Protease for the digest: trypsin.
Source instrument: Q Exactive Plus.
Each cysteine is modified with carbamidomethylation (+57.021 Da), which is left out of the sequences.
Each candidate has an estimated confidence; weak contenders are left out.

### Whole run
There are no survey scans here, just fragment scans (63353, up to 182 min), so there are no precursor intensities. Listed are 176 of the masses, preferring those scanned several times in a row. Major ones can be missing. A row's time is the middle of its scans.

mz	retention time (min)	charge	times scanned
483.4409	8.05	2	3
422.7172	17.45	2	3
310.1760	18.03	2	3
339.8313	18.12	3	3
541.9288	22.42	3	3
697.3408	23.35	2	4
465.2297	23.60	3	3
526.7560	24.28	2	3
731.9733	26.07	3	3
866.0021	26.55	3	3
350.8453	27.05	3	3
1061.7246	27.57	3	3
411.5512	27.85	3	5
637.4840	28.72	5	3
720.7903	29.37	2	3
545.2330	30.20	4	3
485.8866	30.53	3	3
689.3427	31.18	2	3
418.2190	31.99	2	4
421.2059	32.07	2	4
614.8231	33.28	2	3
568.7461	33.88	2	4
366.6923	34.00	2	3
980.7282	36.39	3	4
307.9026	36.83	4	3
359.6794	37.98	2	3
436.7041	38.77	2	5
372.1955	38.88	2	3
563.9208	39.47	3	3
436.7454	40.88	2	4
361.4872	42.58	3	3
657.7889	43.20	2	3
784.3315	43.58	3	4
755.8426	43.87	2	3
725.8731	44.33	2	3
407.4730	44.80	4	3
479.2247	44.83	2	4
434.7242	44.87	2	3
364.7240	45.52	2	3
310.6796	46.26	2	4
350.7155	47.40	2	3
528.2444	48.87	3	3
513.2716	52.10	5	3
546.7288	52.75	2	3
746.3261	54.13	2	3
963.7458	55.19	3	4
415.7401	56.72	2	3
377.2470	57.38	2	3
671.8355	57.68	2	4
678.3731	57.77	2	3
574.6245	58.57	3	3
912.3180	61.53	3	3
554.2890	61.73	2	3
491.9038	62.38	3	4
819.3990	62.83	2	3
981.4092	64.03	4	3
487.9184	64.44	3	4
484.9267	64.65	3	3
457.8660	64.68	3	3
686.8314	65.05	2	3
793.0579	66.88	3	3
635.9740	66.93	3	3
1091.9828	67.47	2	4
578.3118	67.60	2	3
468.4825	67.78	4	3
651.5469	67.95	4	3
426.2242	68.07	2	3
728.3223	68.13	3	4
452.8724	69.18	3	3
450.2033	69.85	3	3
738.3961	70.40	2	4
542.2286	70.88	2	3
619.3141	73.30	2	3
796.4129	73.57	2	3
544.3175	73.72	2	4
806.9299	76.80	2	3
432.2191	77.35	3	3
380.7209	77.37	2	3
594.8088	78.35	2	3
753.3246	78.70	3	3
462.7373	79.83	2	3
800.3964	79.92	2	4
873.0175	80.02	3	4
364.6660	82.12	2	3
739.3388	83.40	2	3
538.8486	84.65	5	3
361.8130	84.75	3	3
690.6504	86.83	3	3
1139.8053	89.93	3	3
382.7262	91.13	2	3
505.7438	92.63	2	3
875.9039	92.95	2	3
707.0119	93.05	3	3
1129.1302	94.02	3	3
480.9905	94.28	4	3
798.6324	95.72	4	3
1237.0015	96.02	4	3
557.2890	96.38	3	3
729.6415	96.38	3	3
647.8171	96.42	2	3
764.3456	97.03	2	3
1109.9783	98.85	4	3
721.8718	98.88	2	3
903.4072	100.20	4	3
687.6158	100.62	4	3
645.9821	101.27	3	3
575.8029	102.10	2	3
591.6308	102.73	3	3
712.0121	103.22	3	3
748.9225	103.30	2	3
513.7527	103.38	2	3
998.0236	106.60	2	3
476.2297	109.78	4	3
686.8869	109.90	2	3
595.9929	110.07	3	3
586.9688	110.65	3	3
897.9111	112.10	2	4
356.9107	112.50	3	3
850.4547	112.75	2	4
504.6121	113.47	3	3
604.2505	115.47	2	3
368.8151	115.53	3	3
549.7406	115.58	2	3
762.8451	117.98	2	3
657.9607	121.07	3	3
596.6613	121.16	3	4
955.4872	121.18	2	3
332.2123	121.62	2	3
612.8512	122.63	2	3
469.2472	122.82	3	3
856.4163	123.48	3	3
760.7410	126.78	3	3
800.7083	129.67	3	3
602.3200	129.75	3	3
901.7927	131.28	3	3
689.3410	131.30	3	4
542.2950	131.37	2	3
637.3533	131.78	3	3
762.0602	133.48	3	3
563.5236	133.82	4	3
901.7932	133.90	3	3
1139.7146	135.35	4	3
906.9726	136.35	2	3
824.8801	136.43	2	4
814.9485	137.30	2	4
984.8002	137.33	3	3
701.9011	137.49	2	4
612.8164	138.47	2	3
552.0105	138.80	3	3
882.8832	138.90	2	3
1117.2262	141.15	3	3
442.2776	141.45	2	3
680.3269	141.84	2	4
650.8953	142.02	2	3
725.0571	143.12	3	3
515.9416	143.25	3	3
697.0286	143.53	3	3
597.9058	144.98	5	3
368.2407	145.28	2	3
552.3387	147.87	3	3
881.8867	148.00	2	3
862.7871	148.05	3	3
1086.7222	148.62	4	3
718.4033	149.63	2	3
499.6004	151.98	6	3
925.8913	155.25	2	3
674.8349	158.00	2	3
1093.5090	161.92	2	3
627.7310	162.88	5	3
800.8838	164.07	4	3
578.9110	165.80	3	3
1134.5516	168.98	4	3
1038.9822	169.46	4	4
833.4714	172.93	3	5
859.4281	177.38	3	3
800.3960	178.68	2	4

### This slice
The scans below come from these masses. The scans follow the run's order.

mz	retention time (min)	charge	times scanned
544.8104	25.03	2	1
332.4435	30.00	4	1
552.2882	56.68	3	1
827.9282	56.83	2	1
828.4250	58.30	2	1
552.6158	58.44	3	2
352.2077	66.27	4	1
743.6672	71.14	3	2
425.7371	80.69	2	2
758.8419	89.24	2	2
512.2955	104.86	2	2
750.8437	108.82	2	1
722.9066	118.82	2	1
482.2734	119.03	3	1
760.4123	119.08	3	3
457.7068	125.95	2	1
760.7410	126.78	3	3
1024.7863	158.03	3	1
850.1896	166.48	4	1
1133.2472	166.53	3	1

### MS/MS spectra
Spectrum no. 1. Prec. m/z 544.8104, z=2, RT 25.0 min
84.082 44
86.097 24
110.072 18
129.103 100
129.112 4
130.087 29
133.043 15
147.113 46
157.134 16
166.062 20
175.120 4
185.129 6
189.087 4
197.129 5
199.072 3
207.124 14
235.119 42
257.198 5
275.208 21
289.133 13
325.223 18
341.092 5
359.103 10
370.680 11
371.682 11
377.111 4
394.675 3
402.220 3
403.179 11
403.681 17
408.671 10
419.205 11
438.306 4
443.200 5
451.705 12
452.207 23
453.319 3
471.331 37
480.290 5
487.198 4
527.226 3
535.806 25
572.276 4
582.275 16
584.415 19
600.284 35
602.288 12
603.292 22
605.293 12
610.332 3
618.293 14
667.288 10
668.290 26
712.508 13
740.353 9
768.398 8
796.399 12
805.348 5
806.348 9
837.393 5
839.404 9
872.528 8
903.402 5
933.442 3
Ranking:
1. ESCKLPVKK (0.99)
Fragment ions:
84.082,imm. K-NH3
86.097,imm. L/I
129.103,y1-H2O
130.087,y1-NH3
133.043,imm. C(cam)
147.113,y1
189.087,a2
199.072,b2-H2O
257.198,y2-H2O
275.208,y2
325.223,PVK internal
359.103,b3-H2O
377.111,b3
402.220,CKL internal
438.306,KLPV internal
453.319,y4-H2O
471.331,y4
480.290,y8(2+)
487.198,b4-H2O
535.806,p-H2O(2+)
584.415,y5
600.284,b5-H2O
618.293,b5
712.508,y6
796.399,b7-H2O

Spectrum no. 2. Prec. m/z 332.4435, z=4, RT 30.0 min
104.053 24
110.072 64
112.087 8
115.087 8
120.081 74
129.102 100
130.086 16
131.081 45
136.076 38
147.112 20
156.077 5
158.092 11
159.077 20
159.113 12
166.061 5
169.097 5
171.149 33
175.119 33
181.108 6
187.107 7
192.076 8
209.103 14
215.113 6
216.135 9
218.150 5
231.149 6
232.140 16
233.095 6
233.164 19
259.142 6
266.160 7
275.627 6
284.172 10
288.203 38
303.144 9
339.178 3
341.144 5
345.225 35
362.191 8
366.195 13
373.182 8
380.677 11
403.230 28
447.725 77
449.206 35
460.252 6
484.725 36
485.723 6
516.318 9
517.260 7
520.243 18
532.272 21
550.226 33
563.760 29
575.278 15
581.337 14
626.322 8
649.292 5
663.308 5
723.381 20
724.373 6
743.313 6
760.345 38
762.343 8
Ranking:
1. KFISKPNEVHK (0.90)
Fragment ions:
110.072,imm. H
120.081,imm. F
129.102,y1-H2O
130.086,y1-NH3
147.112,y1
259.142,b2-NH3
266.160,y2-H2O
284.172,y2
362.191,y6(2+)
626.322,y5
723.381,y6

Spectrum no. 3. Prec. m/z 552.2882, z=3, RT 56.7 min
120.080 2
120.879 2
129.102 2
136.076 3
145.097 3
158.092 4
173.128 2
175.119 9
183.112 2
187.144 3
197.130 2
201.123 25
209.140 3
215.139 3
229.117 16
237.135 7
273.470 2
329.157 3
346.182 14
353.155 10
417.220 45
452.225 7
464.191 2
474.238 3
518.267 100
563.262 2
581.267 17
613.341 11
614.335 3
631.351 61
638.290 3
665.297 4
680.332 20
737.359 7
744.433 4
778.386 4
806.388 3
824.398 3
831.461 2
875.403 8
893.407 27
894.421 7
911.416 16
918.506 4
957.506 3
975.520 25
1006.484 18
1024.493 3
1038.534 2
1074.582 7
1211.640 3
Ranking:
1. VESQHVGSSILTANGR (0.99)
Fragment ions:
158.092,y1-NH3
175.119,y1
187.144,LT-CO internal
197.130,LT-H2O internal
201.123,a2
209.140,HV-CO internal
215.139,LT internal
229.117,b2
237.135,HV internal
329.157,y3-NH3
346.182,y3
353.155,SQH internal
417.220,y4
452.225,SQHV internal
518.267,y5
563.262,b5-H2O
581.267,b5
613.341,y6-H2O
614.335,y6-NH3
631.351,y6
680.332,b6
737.359,b7
744.433,y7
778.386,y15(2+)
806.388,b8-H2O
824.398,b8
831.461,y8
893.407,b9-H2O
911.416,b9
918.506,y9
957.506,y10-H2O
975.520,y10
1006.484,b10-H2O
1024.493,b10
1074.582,y11
1211.640,y12

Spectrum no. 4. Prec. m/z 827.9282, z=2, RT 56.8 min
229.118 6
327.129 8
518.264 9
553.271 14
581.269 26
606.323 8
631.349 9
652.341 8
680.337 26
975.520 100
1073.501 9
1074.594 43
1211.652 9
The same neutral mass as scan 3, in a different charge state and at about the same time. Shared peaks include scan 3's b2, b5, b6, y5, y6, y10, y11 and y12.
Ranking:
1. VESQHVGSSILTANGR (0.90)
Fragment ions:
229.118,b2
518.264,y5
553.271,a5
581.269,b5
606.323,y12(2+)
631.349,y6
652.341,a6
680.337,b6
975.520,y10
1074.594,y11
1211.652,y12

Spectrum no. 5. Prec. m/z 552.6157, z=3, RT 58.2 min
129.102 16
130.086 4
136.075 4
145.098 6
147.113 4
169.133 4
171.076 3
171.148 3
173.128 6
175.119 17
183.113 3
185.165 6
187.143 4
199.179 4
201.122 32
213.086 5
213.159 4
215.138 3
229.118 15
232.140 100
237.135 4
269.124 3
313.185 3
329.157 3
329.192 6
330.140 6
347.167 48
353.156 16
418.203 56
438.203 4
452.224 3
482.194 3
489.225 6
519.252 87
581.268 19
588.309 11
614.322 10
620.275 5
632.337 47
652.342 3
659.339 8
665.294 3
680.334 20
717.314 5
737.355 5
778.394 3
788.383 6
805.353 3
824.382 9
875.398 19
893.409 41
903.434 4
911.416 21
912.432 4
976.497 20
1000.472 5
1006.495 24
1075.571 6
Against scan 3, the neutral mass is about 0.98 Da heavier. The peaks in common include that scan's b2, b5, b6, b7, b8, b9 and y1. Shifted by that mass: that scan's y3 to 347.167, y4 to 418.203, y5 to 519.252, y6 to 632.337, y10 to 976.497.
Ranking:
1. VESQHVGSSILTAN[Deamidated]GR (0.99)
Fragment ions:
175.119,y1
187.143,LT-CO internal
201.122,a2
215.138,LT internal
229.118,b2
232.140,y2
237.135,HV internal
329.157,y3-H2O
330.140,y3-NH3
347.167,y3
353.156,SQH internal
418.203,y4
452.224,SQHV internal
519.252,y5
581.268,b5
614.322,y6-H2O
632.337,y6
652.342,a6
680.334,b6
737.355,b7
824.382,b8
893.409,b9-H2O
911.416,b9
976.497,y10
1006.495,b10-H2O
1075.571,y11

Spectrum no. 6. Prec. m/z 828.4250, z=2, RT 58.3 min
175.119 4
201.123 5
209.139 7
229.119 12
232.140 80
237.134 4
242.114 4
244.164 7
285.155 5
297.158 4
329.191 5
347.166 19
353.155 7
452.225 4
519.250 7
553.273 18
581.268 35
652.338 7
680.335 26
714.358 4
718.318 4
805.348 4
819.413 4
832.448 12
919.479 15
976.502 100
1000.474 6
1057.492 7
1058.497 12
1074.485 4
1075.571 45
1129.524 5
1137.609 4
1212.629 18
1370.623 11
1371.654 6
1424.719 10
The same neutral mass as scan 5, at another charge and at about the same time. The peaks in common include that scan's b5, b6, y1, y2, y3, y5, y10 and y11.
Ranking:
1. VESQHVGSSILTAN[Deamidated]GR (0.99)
Fragment ions:
175.119,y1
201.123,a2
209.139,HV-CO internal
229.119,b2
232.140,y2
237.134,HV internal
347.166,y3
353.155,SQH internal
452.225,SQHV internal
519.250,y5
553.273,a5
581.268,b5
652.338,a6
680.335,b6
714.358,y14(2+)
819.413,p-H2O(2+)
832.448,y8
919.479,y9
976.502,y10
1075.571,y11
1212.629,y12
1424.719,b14

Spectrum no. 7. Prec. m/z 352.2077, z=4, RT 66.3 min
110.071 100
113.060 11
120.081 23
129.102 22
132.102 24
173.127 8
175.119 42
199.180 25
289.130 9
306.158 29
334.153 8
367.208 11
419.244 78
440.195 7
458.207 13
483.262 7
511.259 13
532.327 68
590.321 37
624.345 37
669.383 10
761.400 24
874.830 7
Ranking:
1. IIERPQHLLMR (0.99)
Fragment ions:
110.071,imm. H
175.119,y1
199.180,a2
289.130,y2-NH3
306.158,y2
419.244,y3
511.259,ERPQ internal
532.327,y4
590.321,y9(2+)
669.383,y5

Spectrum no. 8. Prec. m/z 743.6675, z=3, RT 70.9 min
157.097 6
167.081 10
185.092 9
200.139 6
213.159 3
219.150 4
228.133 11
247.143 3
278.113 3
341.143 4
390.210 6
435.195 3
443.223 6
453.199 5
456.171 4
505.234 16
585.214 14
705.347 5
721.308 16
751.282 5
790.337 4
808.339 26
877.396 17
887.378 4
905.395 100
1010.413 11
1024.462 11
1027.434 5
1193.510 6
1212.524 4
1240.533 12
Ranking:
1. NLNTPNEDEPSIPSTDDNTR (0.90)
Fragment ions:
157.097,PS-CO internal
167.081,PS-H2O internal
185.092,PS internal
200.139,a2
228.133,b2
341.143,PNE internal
390.210,y3
443.223,b4
453.199,y8(2+)
456.171,PNED internal
505.234,y4
585.214,PNEDE internal
721.308,y6
790.337,y7-H2O
808.339,y7
887.378,y8-H2O
905.395,y8
1027.434,b9
1193.510,b11-H2O

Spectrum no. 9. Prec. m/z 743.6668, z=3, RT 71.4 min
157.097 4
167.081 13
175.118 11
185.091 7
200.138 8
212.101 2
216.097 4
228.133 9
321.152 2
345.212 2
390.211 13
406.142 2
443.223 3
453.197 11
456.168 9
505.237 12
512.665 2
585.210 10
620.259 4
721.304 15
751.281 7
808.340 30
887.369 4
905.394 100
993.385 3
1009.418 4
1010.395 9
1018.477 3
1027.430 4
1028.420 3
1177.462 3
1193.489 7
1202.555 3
The same precursor as scan 8. Shared peaks include that scan's b4, b9, y3, y4, y6, y7, y8 and y8(2+).
Ranking:
1. NLNTPNEDEPSIPSTDDNTR (0.99)
Fragment ions:
157.097,PS-CO internal
167.081,PS-H2O internal
175.118,y1
185.091,PS internal
200.138,a2
212.101,PN internal
216.097,NT internal
228.133,b2
390.211,y3
443.223,b4
453.197,y8(2+)
456.168,PNED internal
505.237,y4
585.210,PNEDE internal
620.259,y5
721.304,y6
808.340,y7
887.369,y8-H2O
905.394,y8
1009.418,b9-H2O
1010.395,b9-NH3
1018.477,y9
1027.430,b9
1193.489,b11-H2O
1202.555,y11

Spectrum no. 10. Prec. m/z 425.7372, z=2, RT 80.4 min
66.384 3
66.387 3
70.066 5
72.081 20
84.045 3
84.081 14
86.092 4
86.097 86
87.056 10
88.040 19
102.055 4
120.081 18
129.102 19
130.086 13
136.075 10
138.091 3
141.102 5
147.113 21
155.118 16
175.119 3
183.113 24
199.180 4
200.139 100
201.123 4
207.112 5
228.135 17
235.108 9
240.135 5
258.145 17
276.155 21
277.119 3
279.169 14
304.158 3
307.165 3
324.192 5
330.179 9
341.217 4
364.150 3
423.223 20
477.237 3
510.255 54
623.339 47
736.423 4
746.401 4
Ranking:
1. NLISFEK (0.99)
Fragment ions:
84.045,imm. E-H2O
84.081,imm. K-NH3
86.097,imm. L/I
87.056,a1
102.055,imm. E
120.081,imm. F
129.102,y1-H2O
130.086,y1-NH3
147.113,y1
183.113,IS-H2O internal
200.139,a2
201.123,IS internal
207.112,SF-CO internal
228.135,b2
235.108,SF internal
258.145,y2-H2O
276.155,y2
277.119,FE internal
324.192,b3-NH3
341.217,b3
364.150,SFE internal
423.223,y3
477.237,ISFE internal
510.255,y4
623.339,y5
736.423,y6

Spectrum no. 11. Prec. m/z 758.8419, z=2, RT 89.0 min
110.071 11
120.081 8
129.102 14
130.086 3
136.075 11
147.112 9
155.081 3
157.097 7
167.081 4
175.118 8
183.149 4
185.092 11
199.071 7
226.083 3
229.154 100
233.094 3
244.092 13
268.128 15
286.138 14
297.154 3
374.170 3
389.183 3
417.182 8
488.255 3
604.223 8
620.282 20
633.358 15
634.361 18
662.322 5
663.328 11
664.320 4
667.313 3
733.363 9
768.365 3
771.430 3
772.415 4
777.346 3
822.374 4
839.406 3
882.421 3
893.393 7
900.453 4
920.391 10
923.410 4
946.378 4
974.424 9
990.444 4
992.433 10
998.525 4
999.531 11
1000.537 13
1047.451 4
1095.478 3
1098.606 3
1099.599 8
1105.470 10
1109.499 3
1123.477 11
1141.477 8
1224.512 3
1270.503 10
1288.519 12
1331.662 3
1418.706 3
Ranking:
1. ENVDNLHTSMM[Oxidation]PL (0.75)
Fragment ions:
110.071,imm. H
226.083,b2-H2O
229.154,y2
244.092,b2
667.313,b6-H2O
768.365,y7-CH4SO
822.374,b7
923.410,b8
992.433,b9-H2O
1123.477,b10-H2O
1141.477,b10
1270.503,b11-H2O
1288.519,b11

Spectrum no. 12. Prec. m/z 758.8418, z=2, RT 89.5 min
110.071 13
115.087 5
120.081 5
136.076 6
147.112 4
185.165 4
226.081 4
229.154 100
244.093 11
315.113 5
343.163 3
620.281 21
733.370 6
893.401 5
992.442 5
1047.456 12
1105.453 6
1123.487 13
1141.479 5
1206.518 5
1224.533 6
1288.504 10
Ranking:
1. ENVDNLHTSMM[Oxidation]PL (0.85)
Fragment ions:
110.071,imm. H
226.081,b2-H2O
229.154,y2
244.093,b2
343.163,b3
992.442,b9-H2O
1123.487,b10-H2O
1141.479,b10
1224.533,b11-CH4SO

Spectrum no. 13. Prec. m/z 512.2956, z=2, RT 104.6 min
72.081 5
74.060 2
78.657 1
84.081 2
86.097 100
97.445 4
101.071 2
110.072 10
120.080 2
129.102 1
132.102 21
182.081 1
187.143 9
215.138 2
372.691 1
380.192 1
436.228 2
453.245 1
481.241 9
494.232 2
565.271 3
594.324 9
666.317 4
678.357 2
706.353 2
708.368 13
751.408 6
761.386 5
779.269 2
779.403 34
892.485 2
Ranking:
1. TLEHINAIL (0.99)
Fragment ions:
74.060,a1
86.097,imm. L/I
110.072,imm. H
132.102,y1
187.143,a2
215.138,b2
380.192,LEH internal
436.228,HINA internal
453.245,a4
481.241,b4
494.232,EHIN internal
594.324,b5
708.368,b6
751.408,a7
761.386,b7-H2O
779.403,b7
892.485,b8

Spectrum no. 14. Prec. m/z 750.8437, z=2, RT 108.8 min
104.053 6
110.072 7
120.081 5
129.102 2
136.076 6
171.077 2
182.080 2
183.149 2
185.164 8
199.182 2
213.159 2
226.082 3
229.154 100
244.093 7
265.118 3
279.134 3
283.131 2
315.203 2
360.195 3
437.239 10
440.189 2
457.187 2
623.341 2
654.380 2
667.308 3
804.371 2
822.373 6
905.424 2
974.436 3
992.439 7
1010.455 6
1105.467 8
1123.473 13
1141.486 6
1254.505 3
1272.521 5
Against scan 12, the neutral mass is about 16.00 Da lighter. Shared peaks include scan 12's b2, b10 and y2.
Ranking:
1. ENVDNLHTSMMPL (0.90)
Fragment ions:
104.053,imm. M
110.072,imm. H
226.082,b2-H2O
229.154,y2
244.093,b2
360.195,y3
457.187,HTSM internal
667.308,b6-H2O
804.371,b7-H2O
822.373,b7
992.439,b9-H2O
1010.455,b9
1123.473,b10-H2O
1141.486,b10
1254.505,b11-H2O
1272.521,b11

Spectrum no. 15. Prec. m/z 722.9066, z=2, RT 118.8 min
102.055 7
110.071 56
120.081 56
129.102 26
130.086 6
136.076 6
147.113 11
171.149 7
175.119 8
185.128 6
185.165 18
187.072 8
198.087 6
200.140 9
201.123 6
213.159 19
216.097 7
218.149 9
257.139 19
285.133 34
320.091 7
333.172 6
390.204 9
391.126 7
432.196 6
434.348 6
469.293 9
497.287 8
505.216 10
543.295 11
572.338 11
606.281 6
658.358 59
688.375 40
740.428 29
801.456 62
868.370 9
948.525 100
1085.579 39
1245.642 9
Ranking:
1. VLFHFLTVQANR (0.99)
Fragment ions:
110.071,imm. H
120.081,imm. F
175.119,y1
185.165,a2
201.123,TV internal
213.159,b2
257.139,FH-CO internal
285.133,FH internal
469.293,a4
497.287,b4
543.295,y9(2+)
688.375,y6
801.456,y7
948.525,y8
1085.579,y9

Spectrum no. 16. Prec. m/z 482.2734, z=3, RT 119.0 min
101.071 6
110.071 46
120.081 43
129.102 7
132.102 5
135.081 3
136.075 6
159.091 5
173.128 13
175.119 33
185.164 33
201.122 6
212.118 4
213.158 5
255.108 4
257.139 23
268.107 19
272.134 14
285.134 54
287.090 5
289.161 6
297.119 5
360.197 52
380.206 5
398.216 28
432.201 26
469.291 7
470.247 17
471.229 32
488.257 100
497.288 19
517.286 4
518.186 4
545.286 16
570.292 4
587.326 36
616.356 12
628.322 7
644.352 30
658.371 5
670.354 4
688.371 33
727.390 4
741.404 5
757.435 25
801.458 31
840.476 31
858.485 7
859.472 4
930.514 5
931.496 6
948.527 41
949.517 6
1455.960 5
Same neutral mass as scan 15, at another charge and at about the same time. Recurring here: scan 15's b2, b4, y1, y6, y7 and y8.
Ranking:
1. VLFHFLTVQANR (0.99)
Fragment ions:
101.071,imm. Q
110.071,imm. H
120.081,imm. F
173.128,TV-CO internal
175.119,y1
185.164,a2
201.122,TV internal
213.158,b2
257.139,FH-CO internal
272.134,y2-NH3
285.134,FH internal
289.161,y2
360.197,y3
398.216,LFH internal
432.201,FHF internal
469.291,a4
470.247,y4-H2O
471.229,y4-NH3
488.257,y4
497.288,b4
545.286,LFHF internal
570.292,y5-NH3
587.326,y5
616.356,a5
644.352,b5
670.354,y6-H2O
688.371,y6
757.435,b6
801.458,y7
840.476,b7-H2O
858.485,b7
930.514,y8-H2O
931.496,y8-NH3
948.527,y8

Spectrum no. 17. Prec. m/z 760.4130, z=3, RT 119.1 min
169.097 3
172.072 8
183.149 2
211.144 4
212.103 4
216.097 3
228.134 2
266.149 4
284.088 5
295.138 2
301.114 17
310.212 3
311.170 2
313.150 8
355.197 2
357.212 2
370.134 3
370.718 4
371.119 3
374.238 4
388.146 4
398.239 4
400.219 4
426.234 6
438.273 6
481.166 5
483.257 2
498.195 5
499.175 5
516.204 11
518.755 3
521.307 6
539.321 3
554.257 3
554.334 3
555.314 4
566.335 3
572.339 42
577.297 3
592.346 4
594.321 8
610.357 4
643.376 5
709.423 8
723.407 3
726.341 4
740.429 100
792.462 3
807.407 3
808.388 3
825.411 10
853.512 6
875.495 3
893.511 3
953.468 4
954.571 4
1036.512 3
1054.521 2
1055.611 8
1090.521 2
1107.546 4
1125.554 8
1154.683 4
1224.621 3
Ranking:
1. NGESQPLVQTAVTTIPAPTNLK (0.99)
Fragment ions:
169.097,PA internal
172.072,b2
183.149,PL-CO internal
211.144,PL internal
216.097,SQ internal
228.134,VQ internal
266.149,PAP internal
284.088,b3-NH3
295.138,SQP-H2O internal
301.114,b3
310.212,PLV internal
313.150,SQP internal
357.212,y3-NH3
370.134,b4-H2O
370.718,y7(2+)
371.119,b4-NH3
374.238,y3
388.146,b4
400.219,VQTA internal
426.234,SQPL internal
438.273,QPLV internal
498.195,b5-H2O
499.175,b5-NH3
516.204,b5
539.321,PLVQT internal
554.334,y5-H2O
555.314,y5-NH3
572.339,y5
594.321,PAPTNL internal
610.357,PLVQTA internal
643.376,y6
723.407,y7-NH3
726.341,b7
740.429,y7
808.388,b8-NH3
825.411,b8
853.512,y8
953.468,b9
1036.512,b10-H2O
1054.521,b10
1055.611,y10
1107.546,b11-H2O
1125.554,b11
1154.683,y11
1224.621,b12

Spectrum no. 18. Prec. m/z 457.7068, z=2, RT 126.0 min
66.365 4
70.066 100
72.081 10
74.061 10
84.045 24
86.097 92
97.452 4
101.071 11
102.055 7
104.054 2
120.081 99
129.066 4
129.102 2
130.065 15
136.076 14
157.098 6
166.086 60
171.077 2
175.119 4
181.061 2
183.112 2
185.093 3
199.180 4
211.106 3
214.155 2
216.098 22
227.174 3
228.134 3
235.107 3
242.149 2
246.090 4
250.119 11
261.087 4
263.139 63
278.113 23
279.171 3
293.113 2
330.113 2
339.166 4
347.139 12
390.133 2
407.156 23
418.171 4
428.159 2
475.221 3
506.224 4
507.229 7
Ranking:
1. TNMAFSPF (0.95)
Fragment ions:
70.066,imm. P
74.061,a1
104.054,imm. M
120.081,imm. F
157.098,SP-CO internal
166.086,y1
185.093,SP internal
216.098,b2
235.107,FS internal
246.090,NM internal
263.139,y2
330.113,b3-NH3
347.139,b3
418.171,b4

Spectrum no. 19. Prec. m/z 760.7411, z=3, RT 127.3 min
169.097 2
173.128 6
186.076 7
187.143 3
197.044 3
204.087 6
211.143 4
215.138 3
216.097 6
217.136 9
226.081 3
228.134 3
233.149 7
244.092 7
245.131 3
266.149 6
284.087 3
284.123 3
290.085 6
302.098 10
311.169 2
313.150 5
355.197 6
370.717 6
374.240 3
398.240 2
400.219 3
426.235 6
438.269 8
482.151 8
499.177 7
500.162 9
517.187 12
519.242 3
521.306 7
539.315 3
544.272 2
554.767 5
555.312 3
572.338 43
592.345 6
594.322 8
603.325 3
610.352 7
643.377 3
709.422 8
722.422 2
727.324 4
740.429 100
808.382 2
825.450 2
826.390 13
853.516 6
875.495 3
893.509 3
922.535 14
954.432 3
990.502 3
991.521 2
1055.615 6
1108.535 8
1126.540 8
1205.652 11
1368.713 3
Relative to scan 17, the neutral mass is about 0.98 Da heavier. Shared peaks include that scan's y3, y5, y6, y7, y7(2+), y8 and y10. Moved by the same mass: that scan's b3 to 302.098, b5 to 517.187, b7 to 727.324, b8 to 826.390, b11 to 1126.540.
Ranking:
1. N[Deamidated]GESQPLVQTAVTTIPAPTNLK (0.95)
Fragment ions:
169.097,PA internal
187.143,TI-CO internal
211.143,PL internal
215.138,TI internal
216.097,SQ internal
228.134,VQ internal
266.149,PAP internal
284.087,b3-H2O
302.098,b3
313.150,SQP internal
370.717,y7(2+)
374.240,y3
400.219,VQTA internal
426.235,SQPL internal
438.269,QPLV internal
499.177,b5-H2O
500.162,b5-NH3
517.187,b5
539.315,PLVQT internal
555.312,y5-NH3
572.338,y5
594.322,PAPTNL internal
610.352,PLVQTA internal
643.377,y6
722.422,y7-H2O
727.324,b7
740.429,y7
808.382,b8-H2O
826.390,b8
853.516,y8
1055.615,y10
1108.535,b11-H2O
1126.540,b11

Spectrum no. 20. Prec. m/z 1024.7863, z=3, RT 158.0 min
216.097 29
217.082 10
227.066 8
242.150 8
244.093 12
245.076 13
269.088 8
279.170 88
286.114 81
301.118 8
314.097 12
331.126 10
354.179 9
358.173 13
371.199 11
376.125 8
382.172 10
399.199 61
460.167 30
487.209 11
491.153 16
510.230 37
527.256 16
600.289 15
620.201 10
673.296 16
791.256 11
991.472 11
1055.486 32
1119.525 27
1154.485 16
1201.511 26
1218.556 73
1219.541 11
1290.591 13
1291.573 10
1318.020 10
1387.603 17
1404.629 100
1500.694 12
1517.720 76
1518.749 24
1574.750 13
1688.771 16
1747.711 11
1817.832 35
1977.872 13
Ranking:
1. NGNLQYDLHYWLGNECSQDESGAAAIF (0.99)
Fragment ions:
216.097,SQ internal
217.082,ES internal
227.066,DE-H2O internal
242.150,LQ internal
244.093,NE internal
245.076,DE internal
269.088,b3-NH3
279.170,y2
286.114,b3
331.126,SQD internal
382.172,b4-NH3
399.199,b4
460.167,SQDE internal
487.209,HYW internal
491.153,NECS internal
510.230,b5-NH3
527.256,b5
600.289,LHYW internal
673.296,b6-NH3
1055.486,b9
1154.485,b19(2+)
1201.511,b10-NH3
1218.556,b10
1318.020,b23-NH3(2+)
1387.603,b11-NH3
1404.629,b11
1500.694,b12-NH3
1517.720,b12
1574.750,b13
1688.771,b14
1817.832,b15
1977.872,b16

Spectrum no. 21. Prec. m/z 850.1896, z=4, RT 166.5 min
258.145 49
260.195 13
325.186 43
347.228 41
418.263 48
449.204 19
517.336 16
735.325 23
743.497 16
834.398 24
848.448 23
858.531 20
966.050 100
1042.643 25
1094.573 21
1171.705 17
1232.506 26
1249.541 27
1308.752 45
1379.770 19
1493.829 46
Ranking:
1. YGIDATNVGDEGGFAPNILNAHEALDLLVASIK (0.99)
Fragment ions:
258.145,VAS internal
260.195,y2
325.186,PNI internal
347.228,y3
418.263,y4
449.204,b4
517.336,y5
735.325,b7
743.497,y7
834.398,b8
858.531,y8
966.050,y18(2+)
1042.643,y10
1171.705,y11
1232.506,b13-NH3
1249.541,b13
1308.752,y12
1379.770,y13
1493.829,y14

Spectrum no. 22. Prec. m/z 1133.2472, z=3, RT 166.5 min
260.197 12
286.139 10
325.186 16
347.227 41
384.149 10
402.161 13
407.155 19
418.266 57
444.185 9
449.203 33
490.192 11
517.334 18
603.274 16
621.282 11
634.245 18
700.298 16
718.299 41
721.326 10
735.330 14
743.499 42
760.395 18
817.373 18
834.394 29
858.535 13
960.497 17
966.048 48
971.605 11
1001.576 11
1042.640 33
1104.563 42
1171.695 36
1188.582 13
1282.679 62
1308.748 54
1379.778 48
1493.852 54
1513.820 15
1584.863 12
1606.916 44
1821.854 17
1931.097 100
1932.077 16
The same neutral mass as scan 21, at another charge and at about the same time. The peaks in common include scan 21's y7, y8, y10, y11, y12, y13, y14 and y18(2+).
Ranking:
1. YGIDATNVGDEGGFAPNILNAHEALDLLVASIK (0.99)
Fragment ions:
260.197,y2
286.139,GID internal
325.186,PNI internal
347.227,y3
402.161,DATN internal
418.266,y4
449.203,b4
517.334,y5
603.274,b6-H2O
621.282,b6
718.299,b7-NH3
735.330,b7
743.499,y7
817.373,b8-NH3
834.394,b8
858.535,y8
966.048,y18(2+)
971.605,y9
1001.576,y19(2+)
1042.640,y10
1171.695,y11
1282.679,y25(2+)
1308.748,y12
1379.778,y13
1493.852,y14
1606.916,y15
1931.097,y18

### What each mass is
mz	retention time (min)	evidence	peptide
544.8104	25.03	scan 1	ESCKLPVKK
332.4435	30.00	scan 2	KFISKPNEVHK
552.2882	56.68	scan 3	VESQHVGSSILTANGR
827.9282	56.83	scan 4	VESQHVGSSILTANGR
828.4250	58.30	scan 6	VESQHVGSSILTAN[Deamidated]GR
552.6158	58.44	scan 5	VESQHVGSSILTAN[Deamidated]GR
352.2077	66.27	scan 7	IIERPQHLLMR
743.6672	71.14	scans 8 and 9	NLNTPNEDEPSIPSTDDNTR
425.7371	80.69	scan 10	NLISFEK
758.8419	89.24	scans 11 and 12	ENVDNLHTSMM[Oxidation]PL
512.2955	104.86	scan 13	TLEHINAIL
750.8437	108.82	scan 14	ENVDNLHTSMMPL
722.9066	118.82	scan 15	VLFHFLTVQANR
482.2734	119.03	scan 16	VLFHFLTVQANR
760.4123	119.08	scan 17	NGESQPLVQTAVTTIPAPTNLK
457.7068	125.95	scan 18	TNMAFSPF
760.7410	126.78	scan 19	N[Deamidated]GESQPLVQTAVTTIPAPTNLK
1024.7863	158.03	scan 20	NGNLQYDLHYWLGNECSQDESGAAAIF
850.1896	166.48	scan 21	YGIDATNVGDEGGFAPNILNAHEALDLLVASIK
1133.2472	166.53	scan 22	YGIDATNVGDEGGFAPNILNAHEALDLLVASIK